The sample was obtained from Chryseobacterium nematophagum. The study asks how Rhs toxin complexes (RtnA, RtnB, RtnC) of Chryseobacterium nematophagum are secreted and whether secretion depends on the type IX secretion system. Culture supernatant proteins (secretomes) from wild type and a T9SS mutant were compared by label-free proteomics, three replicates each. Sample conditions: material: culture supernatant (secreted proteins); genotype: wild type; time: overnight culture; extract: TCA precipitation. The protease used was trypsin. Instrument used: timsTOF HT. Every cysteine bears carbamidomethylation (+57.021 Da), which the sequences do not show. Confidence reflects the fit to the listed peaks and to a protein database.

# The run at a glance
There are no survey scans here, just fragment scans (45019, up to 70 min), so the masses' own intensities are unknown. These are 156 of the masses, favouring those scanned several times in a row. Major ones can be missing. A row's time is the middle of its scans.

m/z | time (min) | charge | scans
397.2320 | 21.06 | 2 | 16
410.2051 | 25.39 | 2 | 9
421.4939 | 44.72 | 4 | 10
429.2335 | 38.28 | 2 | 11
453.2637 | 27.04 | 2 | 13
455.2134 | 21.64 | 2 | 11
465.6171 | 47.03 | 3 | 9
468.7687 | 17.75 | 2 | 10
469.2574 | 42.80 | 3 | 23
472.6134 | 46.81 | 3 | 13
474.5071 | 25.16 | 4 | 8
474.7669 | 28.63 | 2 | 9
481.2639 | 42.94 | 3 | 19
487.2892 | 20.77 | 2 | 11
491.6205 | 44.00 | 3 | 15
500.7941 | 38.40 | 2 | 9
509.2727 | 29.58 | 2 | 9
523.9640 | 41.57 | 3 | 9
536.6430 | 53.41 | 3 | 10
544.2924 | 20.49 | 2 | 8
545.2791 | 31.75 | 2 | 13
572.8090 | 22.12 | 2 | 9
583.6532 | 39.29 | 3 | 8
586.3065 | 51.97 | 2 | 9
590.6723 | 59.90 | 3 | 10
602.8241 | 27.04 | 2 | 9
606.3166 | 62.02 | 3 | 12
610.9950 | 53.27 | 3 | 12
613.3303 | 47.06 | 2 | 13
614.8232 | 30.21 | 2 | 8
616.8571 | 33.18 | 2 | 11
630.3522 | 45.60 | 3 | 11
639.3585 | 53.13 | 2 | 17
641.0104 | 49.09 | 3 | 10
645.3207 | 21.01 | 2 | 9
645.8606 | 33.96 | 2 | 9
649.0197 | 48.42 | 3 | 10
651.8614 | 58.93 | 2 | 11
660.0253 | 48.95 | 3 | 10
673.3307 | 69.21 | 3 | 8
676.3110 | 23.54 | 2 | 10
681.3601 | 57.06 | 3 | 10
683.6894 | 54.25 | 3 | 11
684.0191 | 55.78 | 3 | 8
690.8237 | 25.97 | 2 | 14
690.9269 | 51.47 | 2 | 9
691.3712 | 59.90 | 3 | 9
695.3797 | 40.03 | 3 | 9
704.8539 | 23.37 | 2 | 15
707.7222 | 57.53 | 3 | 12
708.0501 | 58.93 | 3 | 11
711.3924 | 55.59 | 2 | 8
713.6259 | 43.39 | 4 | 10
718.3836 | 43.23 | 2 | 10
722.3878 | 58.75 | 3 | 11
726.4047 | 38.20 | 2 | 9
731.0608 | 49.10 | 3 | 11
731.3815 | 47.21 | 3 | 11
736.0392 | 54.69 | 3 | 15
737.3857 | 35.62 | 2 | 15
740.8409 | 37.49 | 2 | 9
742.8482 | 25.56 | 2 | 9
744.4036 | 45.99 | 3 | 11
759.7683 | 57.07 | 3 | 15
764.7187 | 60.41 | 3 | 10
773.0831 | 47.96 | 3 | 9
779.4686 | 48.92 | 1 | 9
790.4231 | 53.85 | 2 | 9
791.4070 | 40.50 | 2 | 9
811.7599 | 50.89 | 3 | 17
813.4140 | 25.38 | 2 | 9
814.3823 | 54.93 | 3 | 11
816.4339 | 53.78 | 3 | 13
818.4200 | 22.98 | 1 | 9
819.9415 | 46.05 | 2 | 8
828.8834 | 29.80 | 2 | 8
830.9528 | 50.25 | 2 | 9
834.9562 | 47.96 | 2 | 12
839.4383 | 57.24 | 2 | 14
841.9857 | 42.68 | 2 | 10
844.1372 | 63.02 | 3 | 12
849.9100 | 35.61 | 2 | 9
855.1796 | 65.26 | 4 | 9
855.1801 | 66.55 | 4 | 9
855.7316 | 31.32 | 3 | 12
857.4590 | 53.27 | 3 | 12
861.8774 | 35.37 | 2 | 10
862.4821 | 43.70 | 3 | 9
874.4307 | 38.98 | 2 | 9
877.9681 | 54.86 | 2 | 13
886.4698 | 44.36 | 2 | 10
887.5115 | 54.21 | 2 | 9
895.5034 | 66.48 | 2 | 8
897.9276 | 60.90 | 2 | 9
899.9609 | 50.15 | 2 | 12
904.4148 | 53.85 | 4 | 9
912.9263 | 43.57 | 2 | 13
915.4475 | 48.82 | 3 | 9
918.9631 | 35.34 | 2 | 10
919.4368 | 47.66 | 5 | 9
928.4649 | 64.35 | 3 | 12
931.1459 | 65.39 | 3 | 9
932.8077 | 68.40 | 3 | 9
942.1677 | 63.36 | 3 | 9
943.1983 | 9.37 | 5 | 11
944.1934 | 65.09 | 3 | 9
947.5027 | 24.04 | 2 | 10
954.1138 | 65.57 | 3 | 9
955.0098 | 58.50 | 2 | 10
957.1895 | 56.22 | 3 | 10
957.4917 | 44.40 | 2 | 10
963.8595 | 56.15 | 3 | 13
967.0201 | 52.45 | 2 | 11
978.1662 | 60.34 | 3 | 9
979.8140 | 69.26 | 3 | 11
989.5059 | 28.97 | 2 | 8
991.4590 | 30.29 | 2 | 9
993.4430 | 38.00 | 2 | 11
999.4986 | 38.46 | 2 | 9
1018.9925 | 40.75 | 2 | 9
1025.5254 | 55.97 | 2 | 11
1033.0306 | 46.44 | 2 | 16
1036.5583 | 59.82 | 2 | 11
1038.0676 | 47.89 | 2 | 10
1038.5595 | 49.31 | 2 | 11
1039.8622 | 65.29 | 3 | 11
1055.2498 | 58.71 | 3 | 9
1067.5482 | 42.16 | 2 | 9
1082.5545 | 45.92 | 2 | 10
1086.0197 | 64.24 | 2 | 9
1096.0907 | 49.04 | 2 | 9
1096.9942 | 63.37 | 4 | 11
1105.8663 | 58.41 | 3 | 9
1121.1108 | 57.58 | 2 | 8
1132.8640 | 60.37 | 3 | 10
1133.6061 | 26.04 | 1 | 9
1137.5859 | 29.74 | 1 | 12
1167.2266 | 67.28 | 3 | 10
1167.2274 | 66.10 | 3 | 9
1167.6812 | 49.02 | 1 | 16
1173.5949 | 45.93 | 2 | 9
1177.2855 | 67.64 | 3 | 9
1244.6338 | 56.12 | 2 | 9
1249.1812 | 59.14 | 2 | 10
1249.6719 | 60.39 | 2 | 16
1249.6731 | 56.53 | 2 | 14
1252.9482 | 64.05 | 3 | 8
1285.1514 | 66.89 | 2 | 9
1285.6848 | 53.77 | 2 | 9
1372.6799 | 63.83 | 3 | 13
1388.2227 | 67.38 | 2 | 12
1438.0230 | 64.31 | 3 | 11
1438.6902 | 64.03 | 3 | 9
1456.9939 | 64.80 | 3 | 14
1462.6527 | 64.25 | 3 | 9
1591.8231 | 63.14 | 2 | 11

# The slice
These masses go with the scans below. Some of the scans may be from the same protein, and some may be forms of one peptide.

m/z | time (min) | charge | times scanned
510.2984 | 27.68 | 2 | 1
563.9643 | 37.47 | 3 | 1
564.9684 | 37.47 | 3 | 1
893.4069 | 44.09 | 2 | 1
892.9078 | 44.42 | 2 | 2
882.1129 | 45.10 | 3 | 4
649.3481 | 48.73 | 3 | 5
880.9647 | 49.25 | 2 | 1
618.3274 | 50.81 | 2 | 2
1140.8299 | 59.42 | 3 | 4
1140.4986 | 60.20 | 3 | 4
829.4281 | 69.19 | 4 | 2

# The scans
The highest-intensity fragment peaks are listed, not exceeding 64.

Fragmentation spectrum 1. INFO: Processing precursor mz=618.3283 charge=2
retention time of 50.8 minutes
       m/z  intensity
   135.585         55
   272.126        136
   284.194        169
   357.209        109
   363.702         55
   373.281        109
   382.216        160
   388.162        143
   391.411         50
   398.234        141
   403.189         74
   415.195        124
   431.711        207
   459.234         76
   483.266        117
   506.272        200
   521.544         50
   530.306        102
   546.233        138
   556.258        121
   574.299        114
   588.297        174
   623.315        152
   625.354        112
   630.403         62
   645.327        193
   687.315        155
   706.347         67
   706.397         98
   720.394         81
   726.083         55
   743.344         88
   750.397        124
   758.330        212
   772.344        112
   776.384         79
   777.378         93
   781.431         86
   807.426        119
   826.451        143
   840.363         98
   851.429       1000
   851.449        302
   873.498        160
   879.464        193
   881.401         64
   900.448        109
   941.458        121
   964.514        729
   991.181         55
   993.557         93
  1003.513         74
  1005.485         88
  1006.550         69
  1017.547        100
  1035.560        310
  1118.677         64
Sequence: AEAITMLDMLK, 0.99
Identified fragments: 272.126 -> b3 | 506.272 -> y4 | 574.299 -> y10-NH3^2+ | 750.397 -> y6 | 851.429 -> y7 | 964.514 -> y8 | 1017.547 -> y9-H2O | 1035.560 -> y9

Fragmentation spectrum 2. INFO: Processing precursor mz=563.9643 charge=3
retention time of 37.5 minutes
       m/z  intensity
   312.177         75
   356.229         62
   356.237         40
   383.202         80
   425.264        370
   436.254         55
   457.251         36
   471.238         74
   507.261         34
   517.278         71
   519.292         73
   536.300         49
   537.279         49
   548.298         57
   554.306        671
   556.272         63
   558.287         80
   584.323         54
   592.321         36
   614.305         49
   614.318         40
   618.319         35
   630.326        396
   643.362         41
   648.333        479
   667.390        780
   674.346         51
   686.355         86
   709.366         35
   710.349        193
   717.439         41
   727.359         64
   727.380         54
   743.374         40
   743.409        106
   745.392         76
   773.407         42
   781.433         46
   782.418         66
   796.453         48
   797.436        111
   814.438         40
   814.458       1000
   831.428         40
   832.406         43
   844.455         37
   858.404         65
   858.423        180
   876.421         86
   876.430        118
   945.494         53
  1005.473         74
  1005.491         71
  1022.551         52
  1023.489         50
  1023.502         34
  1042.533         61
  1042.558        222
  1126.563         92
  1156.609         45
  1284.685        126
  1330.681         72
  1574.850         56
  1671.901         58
Sequence: EYIKNPMFIEIHR, 0.99
Identified fragments: 312.177 -> y2 | 356.229 -> int IKN | 425.264 -> y3 | 471.238 -> int KNPM | 519.292 -> int YIKN | 536.300 -> y4-H2O | 537.279 -> y4-NH3 | 554.306 -> y4 | 558.287 -> prec-NH3^3+ | 630.326 -> b5-H2O | 648.333 -> b5 | 667.390 -> y5 | 727.380 -> b6-H2O | 745.392 -> b6 | 796.453 -> y6-H2O | 797.436 -> y6-NH3 | 814.458 -> y6 | 858.423 -> b7-H2O | 876.430 -> b7 | 945.494 -> y7 | 1005.491 -> b8-H2O | 1023.502 -> b8 | 1042.558 -> y8 | 1156.609 -> y9 | 1284.685 -> y10

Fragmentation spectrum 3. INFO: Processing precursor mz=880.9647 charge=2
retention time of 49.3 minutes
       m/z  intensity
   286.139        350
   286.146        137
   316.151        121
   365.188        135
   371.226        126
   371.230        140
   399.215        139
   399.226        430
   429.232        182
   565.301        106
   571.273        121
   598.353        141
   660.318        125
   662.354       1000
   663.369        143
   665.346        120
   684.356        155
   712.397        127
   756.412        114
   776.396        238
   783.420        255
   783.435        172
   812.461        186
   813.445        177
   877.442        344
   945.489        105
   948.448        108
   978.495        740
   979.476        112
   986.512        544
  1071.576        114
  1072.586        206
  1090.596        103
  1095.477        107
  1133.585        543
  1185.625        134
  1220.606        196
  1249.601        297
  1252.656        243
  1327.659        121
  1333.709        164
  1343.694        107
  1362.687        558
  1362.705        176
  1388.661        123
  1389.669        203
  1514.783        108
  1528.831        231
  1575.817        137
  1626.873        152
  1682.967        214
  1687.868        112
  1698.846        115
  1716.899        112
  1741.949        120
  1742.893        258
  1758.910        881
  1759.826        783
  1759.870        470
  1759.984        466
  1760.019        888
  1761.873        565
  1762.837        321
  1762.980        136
Sequence: DLGILDGVTTNPSLM[+15.9949]AK, 0.99
Identified fragments: 286.139 -> b3 | 365.188 -> y3 | 371.230 -> a4 | 399.226 -> b4 | 565.301 -> y5 | 598.353 -> y6-CH4SO | 662.354 -> y6 | 684.356 -> b7 | 712.397 -> y7-CH4SO | 776.396 -> y7 | 783.420 -> b8 | 813.445 -> y8-CH4SO | 877.442 -> y8 | 978.495 -> y9 | 1249.601 -> y12 | 1362.687 -> y13 | 1514.783 -> y15-H2O
Probable co-eluting peptide: SEVIISFPNSEGILEK, 2+, precursor 881.46. Ions: 316.151 -> b3 | 429.232 -> b4 | 986.512 -> y9 | 1133.585 -> y10

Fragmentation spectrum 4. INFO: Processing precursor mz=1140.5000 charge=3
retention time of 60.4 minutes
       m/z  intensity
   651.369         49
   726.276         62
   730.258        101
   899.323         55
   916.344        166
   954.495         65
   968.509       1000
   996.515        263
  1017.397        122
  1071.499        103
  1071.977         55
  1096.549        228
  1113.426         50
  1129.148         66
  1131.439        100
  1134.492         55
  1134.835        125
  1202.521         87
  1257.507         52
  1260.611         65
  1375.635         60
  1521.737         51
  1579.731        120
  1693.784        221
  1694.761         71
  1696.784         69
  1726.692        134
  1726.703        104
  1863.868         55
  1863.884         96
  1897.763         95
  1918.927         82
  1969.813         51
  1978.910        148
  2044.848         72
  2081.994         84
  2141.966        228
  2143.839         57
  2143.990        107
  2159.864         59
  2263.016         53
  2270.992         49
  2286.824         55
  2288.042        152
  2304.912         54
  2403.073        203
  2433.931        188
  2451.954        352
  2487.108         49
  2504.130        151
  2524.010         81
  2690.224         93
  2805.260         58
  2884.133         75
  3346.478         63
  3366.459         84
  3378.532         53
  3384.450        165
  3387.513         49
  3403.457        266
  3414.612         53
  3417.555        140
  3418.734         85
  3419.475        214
Sequence: ENQEDNWTNFYDGINGFDYEPGYEYVIK, 0.98
Identified fragments: 651.369 -> y5 | 730.258 -> b6 | 899.323 -> b7-NH3 | 916.344 -> b7 | 968.509 -> y8 | 1017.397 -> b8 | 1071.499 -> y18^2+ | 1113.426 -> b9-H2O | 1131.439 -> b9 | 1134.492 -> prec-H2O^3+ | 1134.835 -> prec-NH3^3+ | 1260.611 -> y10 | 1375.635 -> y11 | 1579.731 -> y13 | 1693.784 -> y14 | 1726.703 -> b14 | 1863.884 -> y16 | 1897.763 -> b16 | 1978.910 -> y17 | 2044.848 -> b17 | 2141.966 -> y18 | 2159.864 -> b18 | 2270.992 -> y19-H2O | 2304.912 -> b19-H2O | 2403.073 -> y20 | 2433.931 -> b20-H2O | 2451.954 -> b20 | 2487.108 -> y21-NH3 | 2504.130 -> y21 | 2690.224 -> y22 | 3419.475 -> prec

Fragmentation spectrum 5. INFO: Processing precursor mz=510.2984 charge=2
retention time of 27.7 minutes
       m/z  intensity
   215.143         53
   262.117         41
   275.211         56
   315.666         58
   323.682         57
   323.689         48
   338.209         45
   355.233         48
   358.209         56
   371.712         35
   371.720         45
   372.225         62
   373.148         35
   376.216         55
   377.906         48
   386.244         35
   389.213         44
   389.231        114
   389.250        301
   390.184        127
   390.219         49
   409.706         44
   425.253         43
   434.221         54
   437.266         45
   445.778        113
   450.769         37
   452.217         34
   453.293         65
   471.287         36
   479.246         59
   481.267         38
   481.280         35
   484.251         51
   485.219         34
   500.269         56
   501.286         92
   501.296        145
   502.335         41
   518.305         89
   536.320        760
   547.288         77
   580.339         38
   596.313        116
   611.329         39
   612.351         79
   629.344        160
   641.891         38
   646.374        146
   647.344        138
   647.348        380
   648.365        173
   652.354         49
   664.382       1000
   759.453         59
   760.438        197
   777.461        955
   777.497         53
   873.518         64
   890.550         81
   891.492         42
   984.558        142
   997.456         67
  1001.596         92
Sequence: ELLQFNKK, 0.99
Identified fragments: 215.143 -> a2 | 262.117 -> int FN | 275.211 -> y2 | 338.209 -> b3-H2O | 355.233 -> int LLQ | 372.225 -> y3-NH3 | 389.231 -> y6^2+ | 389.250 -> y3 | 437.266 -> y7-NH3^2+ | 445.778 -> y7^2+ | 501.296 -> prec-H2O^2+ | 536.320 -> y4 | 647.348 -> y5-NH3 | 664.382 -> y5 | 760.438 -> y6-NH3 | 777.461 -> y6 | 873.518 -> y7-NH3 | 890.550 -> y7

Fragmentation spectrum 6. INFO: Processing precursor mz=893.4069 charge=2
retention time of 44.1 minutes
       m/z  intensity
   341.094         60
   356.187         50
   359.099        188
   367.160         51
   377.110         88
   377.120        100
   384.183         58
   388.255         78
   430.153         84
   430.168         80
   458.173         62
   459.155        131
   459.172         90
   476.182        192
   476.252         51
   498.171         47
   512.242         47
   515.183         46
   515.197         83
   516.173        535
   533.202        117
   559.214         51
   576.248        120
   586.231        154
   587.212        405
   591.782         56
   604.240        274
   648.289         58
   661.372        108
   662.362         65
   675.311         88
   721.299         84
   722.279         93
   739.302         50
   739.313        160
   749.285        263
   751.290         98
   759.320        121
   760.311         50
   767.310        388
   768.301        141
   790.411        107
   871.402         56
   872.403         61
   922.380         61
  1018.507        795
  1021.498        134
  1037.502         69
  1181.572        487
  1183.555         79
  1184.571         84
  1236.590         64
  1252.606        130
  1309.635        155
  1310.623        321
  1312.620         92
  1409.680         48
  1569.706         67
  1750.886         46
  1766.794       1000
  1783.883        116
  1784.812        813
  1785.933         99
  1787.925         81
Sequence: Q[+0.9840]SCVGAYPMECLQIK selected as M+1, 0.90
Identified fragments: 359.099 -> b3-H2O | 377.110 -> b3 | 388.255 -> y3 | 458.173 -> b4-H2O | 459.155 -> b4-NH3 | 476.182 -> b4 | 515.197 -> b5-H2O | 516.173 -> b5-NH3 | 533.202 -> b5 | 576.248 -> a6 | 586.231 -> b6-H2O | 587.212 -> b6-NH3 | 604.240 -> b6 | 661.372 -> y5 | 739.313 -> a7 | 749.285 -> b7-H2O | 759.320 -> int PMECLQ | 767.310 -> b7 | 790.411 -> y6 | 1018.507 -> y8 | 1181.572 -> y9 | 1252.606 -> y10 | 1309.635 -> y11 | 1784.812 -> prec

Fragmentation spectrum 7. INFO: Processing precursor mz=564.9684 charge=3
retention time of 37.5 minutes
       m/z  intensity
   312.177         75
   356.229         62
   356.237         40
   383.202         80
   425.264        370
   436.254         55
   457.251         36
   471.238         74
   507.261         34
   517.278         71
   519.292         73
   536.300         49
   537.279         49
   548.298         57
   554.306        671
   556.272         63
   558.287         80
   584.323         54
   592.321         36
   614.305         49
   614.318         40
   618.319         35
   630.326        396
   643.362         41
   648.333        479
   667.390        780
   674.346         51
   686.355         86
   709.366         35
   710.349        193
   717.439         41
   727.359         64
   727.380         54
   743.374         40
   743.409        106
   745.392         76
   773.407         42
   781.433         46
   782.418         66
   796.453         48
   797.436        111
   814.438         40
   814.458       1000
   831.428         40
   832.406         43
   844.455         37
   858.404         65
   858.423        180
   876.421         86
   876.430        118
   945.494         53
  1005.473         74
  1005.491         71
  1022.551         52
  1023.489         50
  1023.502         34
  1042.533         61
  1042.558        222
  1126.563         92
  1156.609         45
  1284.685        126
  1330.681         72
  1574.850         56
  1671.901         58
Sequence: EYIKTPM[+15.9949]FIEIHR, 0.95
Identified fragments: 312.177 -> y2 | 425.264 -> y3 | 536.300 -> y4-H2O | 537.279 -> y4-NH3 | 554.306 -> y4 | 618.319 -> b5-NH3 | 667.390 -> y5 | 782.418 -> y12^2+ | 796.453 -> y6-H2O | 797.436 -> y6-NH3 | 814.458 -> y6

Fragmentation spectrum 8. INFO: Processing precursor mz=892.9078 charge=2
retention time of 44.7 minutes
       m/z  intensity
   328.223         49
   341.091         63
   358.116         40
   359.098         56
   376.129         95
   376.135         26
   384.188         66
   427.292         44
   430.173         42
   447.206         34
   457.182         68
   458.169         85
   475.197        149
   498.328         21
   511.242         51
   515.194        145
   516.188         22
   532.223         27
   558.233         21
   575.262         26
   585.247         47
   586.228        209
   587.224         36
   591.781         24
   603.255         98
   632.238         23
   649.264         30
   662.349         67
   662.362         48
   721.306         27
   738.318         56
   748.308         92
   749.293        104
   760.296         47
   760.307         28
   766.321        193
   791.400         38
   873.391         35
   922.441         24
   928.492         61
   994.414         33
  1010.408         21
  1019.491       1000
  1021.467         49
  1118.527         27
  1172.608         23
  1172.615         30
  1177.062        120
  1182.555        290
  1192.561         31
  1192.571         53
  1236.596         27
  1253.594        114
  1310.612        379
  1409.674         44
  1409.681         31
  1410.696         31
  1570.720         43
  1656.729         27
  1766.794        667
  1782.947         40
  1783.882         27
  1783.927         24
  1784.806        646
Sequence: QSCVGAYPMECLQ[+0.9840]IK, 0.95
Identified fragments: 358.116 -> b3-H2O | 359.098 -> b3-NH3 | 376.129 -> b3 | 457.182 -> b4-H2O | 458.169 -> b4-NH3 | 475.197 -> b4 | 515.194 -> b5-NH3 | 532.223 -> b5 | 575.262 -> a6 | 585.247 -> b6-H2O | 586.228 -> b6-NH3 | 591.781 -> y9^2+ | 603.255 -> b6 | 662.349 -> y5 | 748.308 -> b7-H2O | 749.293 -> b7-NH3 | 760.296 -> int PMECLQ[+0.9840] | 766.321 -> b7 | 791.400 -> y6 | 922.441 -> y7 | 994.414 -> b9 | 1019.491 -> y8 | 1182.555 -> y9 | 1253.594 -> y10 | 1310.612 -> y11 | 1409.681 -> y12 | 1410.696 -> y12 13C | 1784.806 -> prec

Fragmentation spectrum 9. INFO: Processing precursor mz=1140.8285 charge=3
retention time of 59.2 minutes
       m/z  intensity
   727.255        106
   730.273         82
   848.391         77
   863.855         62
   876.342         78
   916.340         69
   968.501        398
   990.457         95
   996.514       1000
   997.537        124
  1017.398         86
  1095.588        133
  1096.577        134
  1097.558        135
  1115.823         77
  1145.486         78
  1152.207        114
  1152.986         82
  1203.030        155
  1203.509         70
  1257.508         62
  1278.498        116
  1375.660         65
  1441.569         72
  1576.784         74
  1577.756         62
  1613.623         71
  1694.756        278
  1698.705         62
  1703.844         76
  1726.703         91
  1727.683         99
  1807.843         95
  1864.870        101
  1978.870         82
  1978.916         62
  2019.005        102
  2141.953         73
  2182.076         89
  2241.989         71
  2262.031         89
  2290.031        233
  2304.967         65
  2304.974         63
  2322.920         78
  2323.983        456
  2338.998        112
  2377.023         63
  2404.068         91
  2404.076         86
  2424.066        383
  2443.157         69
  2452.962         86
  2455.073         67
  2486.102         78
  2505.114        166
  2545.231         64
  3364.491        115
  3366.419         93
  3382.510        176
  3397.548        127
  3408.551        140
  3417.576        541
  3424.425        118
Against scan 4, this peptide measures about 0.99 Da heavier. Shared peaks include that scan's b6, b7, b8, b14, y8 and y11. Shifted by that mass: scan 4's b20 to 2452.962, y14 to 1694.756, y16 to 1864.870, y20 to 2404.068, y21 to 2505.114.
Sequence: ENQEDNWTNFYDGIN[+0.9840]GFDYEPGYEYVIK, 0.85
Identified fragments: 730.273 -> b6 | 916.340 -> b7 | 968.501 -> y8 | 990.457 -> y17^2+ | 1017.398 -> b8 | 1097.558 -> y9 | 1278.498 -> b10 | 1375.660 -> y11 | 1441.569 -> b11 | 1613.623 -> b13 | 1694.756 -> y14 | 1698.705 -> a14 | 1726.703 -> b14 | 1807.843 -> y15 | 1864.870 -> y16 | 2290.031 -> y19 | 2404.068 -> y20 | 2452.962 -> b20 | 2505.114 -> y21

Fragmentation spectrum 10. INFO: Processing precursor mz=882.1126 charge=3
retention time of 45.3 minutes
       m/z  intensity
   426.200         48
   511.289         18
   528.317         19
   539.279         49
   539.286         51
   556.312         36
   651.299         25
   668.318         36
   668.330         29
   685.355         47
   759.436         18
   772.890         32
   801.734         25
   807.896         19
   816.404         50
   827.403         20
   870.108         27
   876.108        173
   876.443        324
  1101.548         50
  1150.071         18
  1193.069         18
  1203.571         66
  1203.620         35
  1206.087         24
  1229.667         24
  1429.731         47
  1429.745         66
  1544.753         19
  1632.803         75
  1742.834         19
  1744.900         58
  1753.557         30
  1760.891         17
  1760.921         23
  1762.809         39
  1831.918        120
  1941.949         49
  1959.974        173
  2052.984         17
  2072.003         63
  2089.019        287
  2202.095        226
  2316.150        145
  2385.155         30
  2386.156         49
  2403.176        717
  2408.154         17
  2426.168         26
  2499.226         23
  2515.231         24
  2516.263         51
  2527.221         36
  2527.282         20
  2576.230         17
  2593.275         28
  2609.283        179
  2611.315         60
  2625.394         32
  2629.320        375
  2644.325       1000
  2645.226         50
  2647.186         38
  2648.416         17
Sequence: no peptide assigned

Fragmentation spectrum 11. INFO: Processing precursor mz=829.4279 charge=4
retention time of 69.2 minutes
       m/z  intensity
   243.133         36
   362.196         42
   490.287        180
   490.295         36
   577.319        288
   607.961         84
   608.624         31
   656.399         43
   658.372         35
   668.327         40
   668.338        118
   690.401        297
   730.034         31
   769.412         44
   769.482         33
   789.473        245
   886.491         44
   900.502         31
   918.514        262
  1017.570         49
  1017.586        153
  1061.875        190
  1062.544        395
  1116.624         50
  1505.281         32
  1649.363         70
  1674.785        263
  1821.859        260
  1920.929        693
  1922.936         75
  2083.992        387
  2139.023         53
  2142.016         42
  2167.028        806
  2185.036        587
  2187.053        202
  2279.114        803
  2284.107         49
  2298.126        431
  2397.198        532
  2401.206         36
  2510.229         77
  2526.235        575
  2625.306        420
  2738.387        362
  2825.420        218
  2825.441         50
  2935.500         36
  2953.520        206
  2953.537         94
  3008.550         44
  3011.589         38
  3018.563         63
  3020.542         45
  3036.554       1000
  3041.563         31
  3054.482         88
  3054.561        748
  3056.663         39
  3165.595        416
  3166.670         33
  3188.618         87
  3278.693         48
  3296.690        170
Sequence: VRPEADPYRPSDSGFFVYTLVEVISKTEI, 0.99
Identified fragments: 243.133 -> y2-H2O | 362.196 -> y3 | 490.287 -> y4 | 577.319 -> y5 | 607.961 -> b16^3+ | 668.338 -> b6 | 690.401 -> y6 | 789.473 -> y7 | 900.502 -> y8-H2O | 918.514 -> y8 | 1017.586 -> y9 | 1061.875 -> b28^3+ | 1674.785 -> b15 | 1821.859 -> b16 | 1920.929 -> b17 | 2083.992 -> b18 | 2167.028 -> b19-H2O | 2185.036 -> b19 | 2298.126 -> b20 | 2397.198 -> b21 | 2526.235 -> b22 | 2625.306 -> b23 | 2738.387 -> b24 | 2825.420 -> b25 | 2935.500 -> b26-H2O | 2953.520 -> b26 | 3036.554 -> b27-H2O | 3054.561 -> b27 | 3165.595 -> b28-H2O

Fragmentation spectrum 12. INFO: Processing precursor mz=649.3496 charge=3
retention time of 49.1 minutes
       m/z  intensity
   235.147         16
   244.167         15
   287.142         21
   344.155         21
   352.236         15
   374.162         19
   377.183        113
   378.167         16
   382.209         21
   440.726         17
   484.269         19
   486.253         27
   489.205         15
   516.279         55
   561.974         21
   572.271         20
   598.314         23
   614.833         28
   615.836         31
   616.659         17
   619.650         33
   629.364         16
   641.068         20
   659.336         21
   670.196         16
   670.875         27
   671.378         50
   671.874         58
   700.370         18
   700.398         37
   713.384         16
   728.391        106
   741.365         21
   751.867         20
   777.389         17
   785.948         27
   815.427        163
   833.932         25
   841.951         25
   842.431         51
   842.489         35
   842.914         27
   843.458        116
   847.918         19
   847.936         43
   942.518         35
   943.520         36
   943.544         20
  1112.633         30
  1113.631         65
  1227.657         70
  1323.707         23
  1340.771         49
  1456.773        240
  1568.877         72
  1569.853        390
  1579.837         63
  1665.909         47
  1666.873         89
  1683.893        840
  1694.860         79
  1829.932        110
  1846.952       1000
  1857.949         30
Sequence: no reliable match

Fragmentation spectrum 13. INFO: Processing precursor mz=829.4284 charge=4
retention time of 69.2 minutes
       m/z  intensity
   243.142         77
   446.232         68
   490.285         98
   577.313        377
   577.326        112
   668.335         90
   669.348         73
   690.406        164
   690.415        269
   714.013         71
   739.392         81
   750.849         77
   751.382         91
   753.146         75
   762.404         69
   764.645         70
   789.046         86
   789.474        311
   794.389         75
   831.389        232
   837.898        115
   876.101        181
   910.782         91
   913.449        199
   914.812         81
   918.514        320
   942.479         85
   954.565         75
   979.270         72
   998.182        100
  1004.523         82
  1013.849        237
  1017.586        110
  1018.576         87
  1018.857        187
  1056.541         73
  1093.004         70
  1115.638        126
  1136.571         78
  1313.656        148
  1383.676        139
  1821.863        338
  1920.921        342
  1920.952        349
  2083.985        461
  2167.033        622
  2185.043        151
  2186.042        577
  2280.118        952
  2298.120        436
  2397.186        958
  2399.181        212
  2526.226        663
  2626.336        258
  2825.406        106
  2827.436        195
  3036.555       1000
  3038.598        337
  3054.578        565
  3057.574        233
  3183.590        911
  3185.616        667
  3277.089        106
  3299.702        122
Same precursor as scan 11 and at about the same time. The peaks in common include scan 11's b25, b27, y4, y5, y6, y7, y8 and y9.
Sequence: VRPEADPYRPSDSGFFVYTLVEVISKTEI, 0.98
Identified fragments: 490.285 -> y4 | 577.313 -> y5 | 668.335 -> b6 | 690.406 -> y6 | 789.474 -> y7 | 837.898 -> b15^2+ | 913.449 -> b24^3+ | 918.514 -> y8 | 942.479 -> b25^3+ | 1017.586 -> y9 | 1018.857 -> b27^3+ | 1093.004 -> b19^2+ | 1383.676 -> b12 | 1821.863 -> b16 | 1920.921 -> b17 | 2083.985 -> b18 | 2167.033 -> b19-H2O | 2185.043 -> b19 | 2280.118 -> b20-H2O | 2298.120 -> b20 | 2397.186 -> b21 | 2526.226 -> b22 | 2825.406 -> b25 | 3036.555 -> b27-H2O | 3054.578 -> b27 | 3183.590 -> b28

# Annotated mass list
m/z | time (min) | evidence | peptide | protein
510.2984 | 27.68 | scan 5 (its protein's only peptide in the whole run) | ELLQFNKK | TolC family protein (A0A3M7L6L6) (rests on one peptide)
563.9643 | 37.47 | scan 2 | EYIKNPMFIEIHR | a variant or close relative of Gfo/Idh/MocA family oxidoreductase (A0A3M7TK47)
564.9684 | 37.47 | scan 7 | EYIKTPM[+15.9949]FIEIHR | Gfo/Idh/MocA family oxidoreductase (A0A3M7TK47)
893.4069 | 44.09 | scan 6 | Q[+0.9840]SCVGAYPMECLQIK selected as M+1 | DUF4377 domain-containing protein (A0A3M7L7L4)
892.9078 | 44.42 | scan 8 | QSCVGAYPMECLQ[+0.9840]IK | DUF4377 domain-containing protein (A0A3M7L7L4)
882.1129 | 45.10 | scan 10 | unknown | -
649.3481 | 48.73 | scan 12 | unknown | -
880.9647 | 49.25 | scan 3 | DLGILDGVTTNPSLM[+15.9949]AK | fsa
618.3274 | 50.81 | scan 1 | AEAITMLDMLK | Glycosyl hydrolase-like 10 domain-containing protein (A0A3M7L875)
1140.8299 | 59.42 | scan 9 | ENQEDNWTNFYDGIN[+0.9840]GFDYEPGYEYVIK | DUF4377 domain-containing protein (A0A3M7L7L4)
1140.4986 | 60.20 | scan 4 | ENQEDNWTNFYDGINGFDYEPGYEYVIK | DUF4377 domain-containing protein (A0A3M7L7L4)
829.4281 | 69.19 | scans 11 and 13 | VRPEADPYRPSDSGFFVYTLVEVISKTEI | DUF4377 domain-containing protein (A0A3M7L7L4)

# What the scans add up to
- Scans 2 and 7: 2 peptides of Gfo/Idh/MocA family oxidoreductase (D1631_12555, A0A3M7TK47) or of its close relatives.
- Scans 4, 6, 8, 9, 11 and 13: 3 peptides of DUF4377 domain-containing protein (D1632_14285, A0A3M7L7L4). These scans cover residues 65-136 of its 136 residues.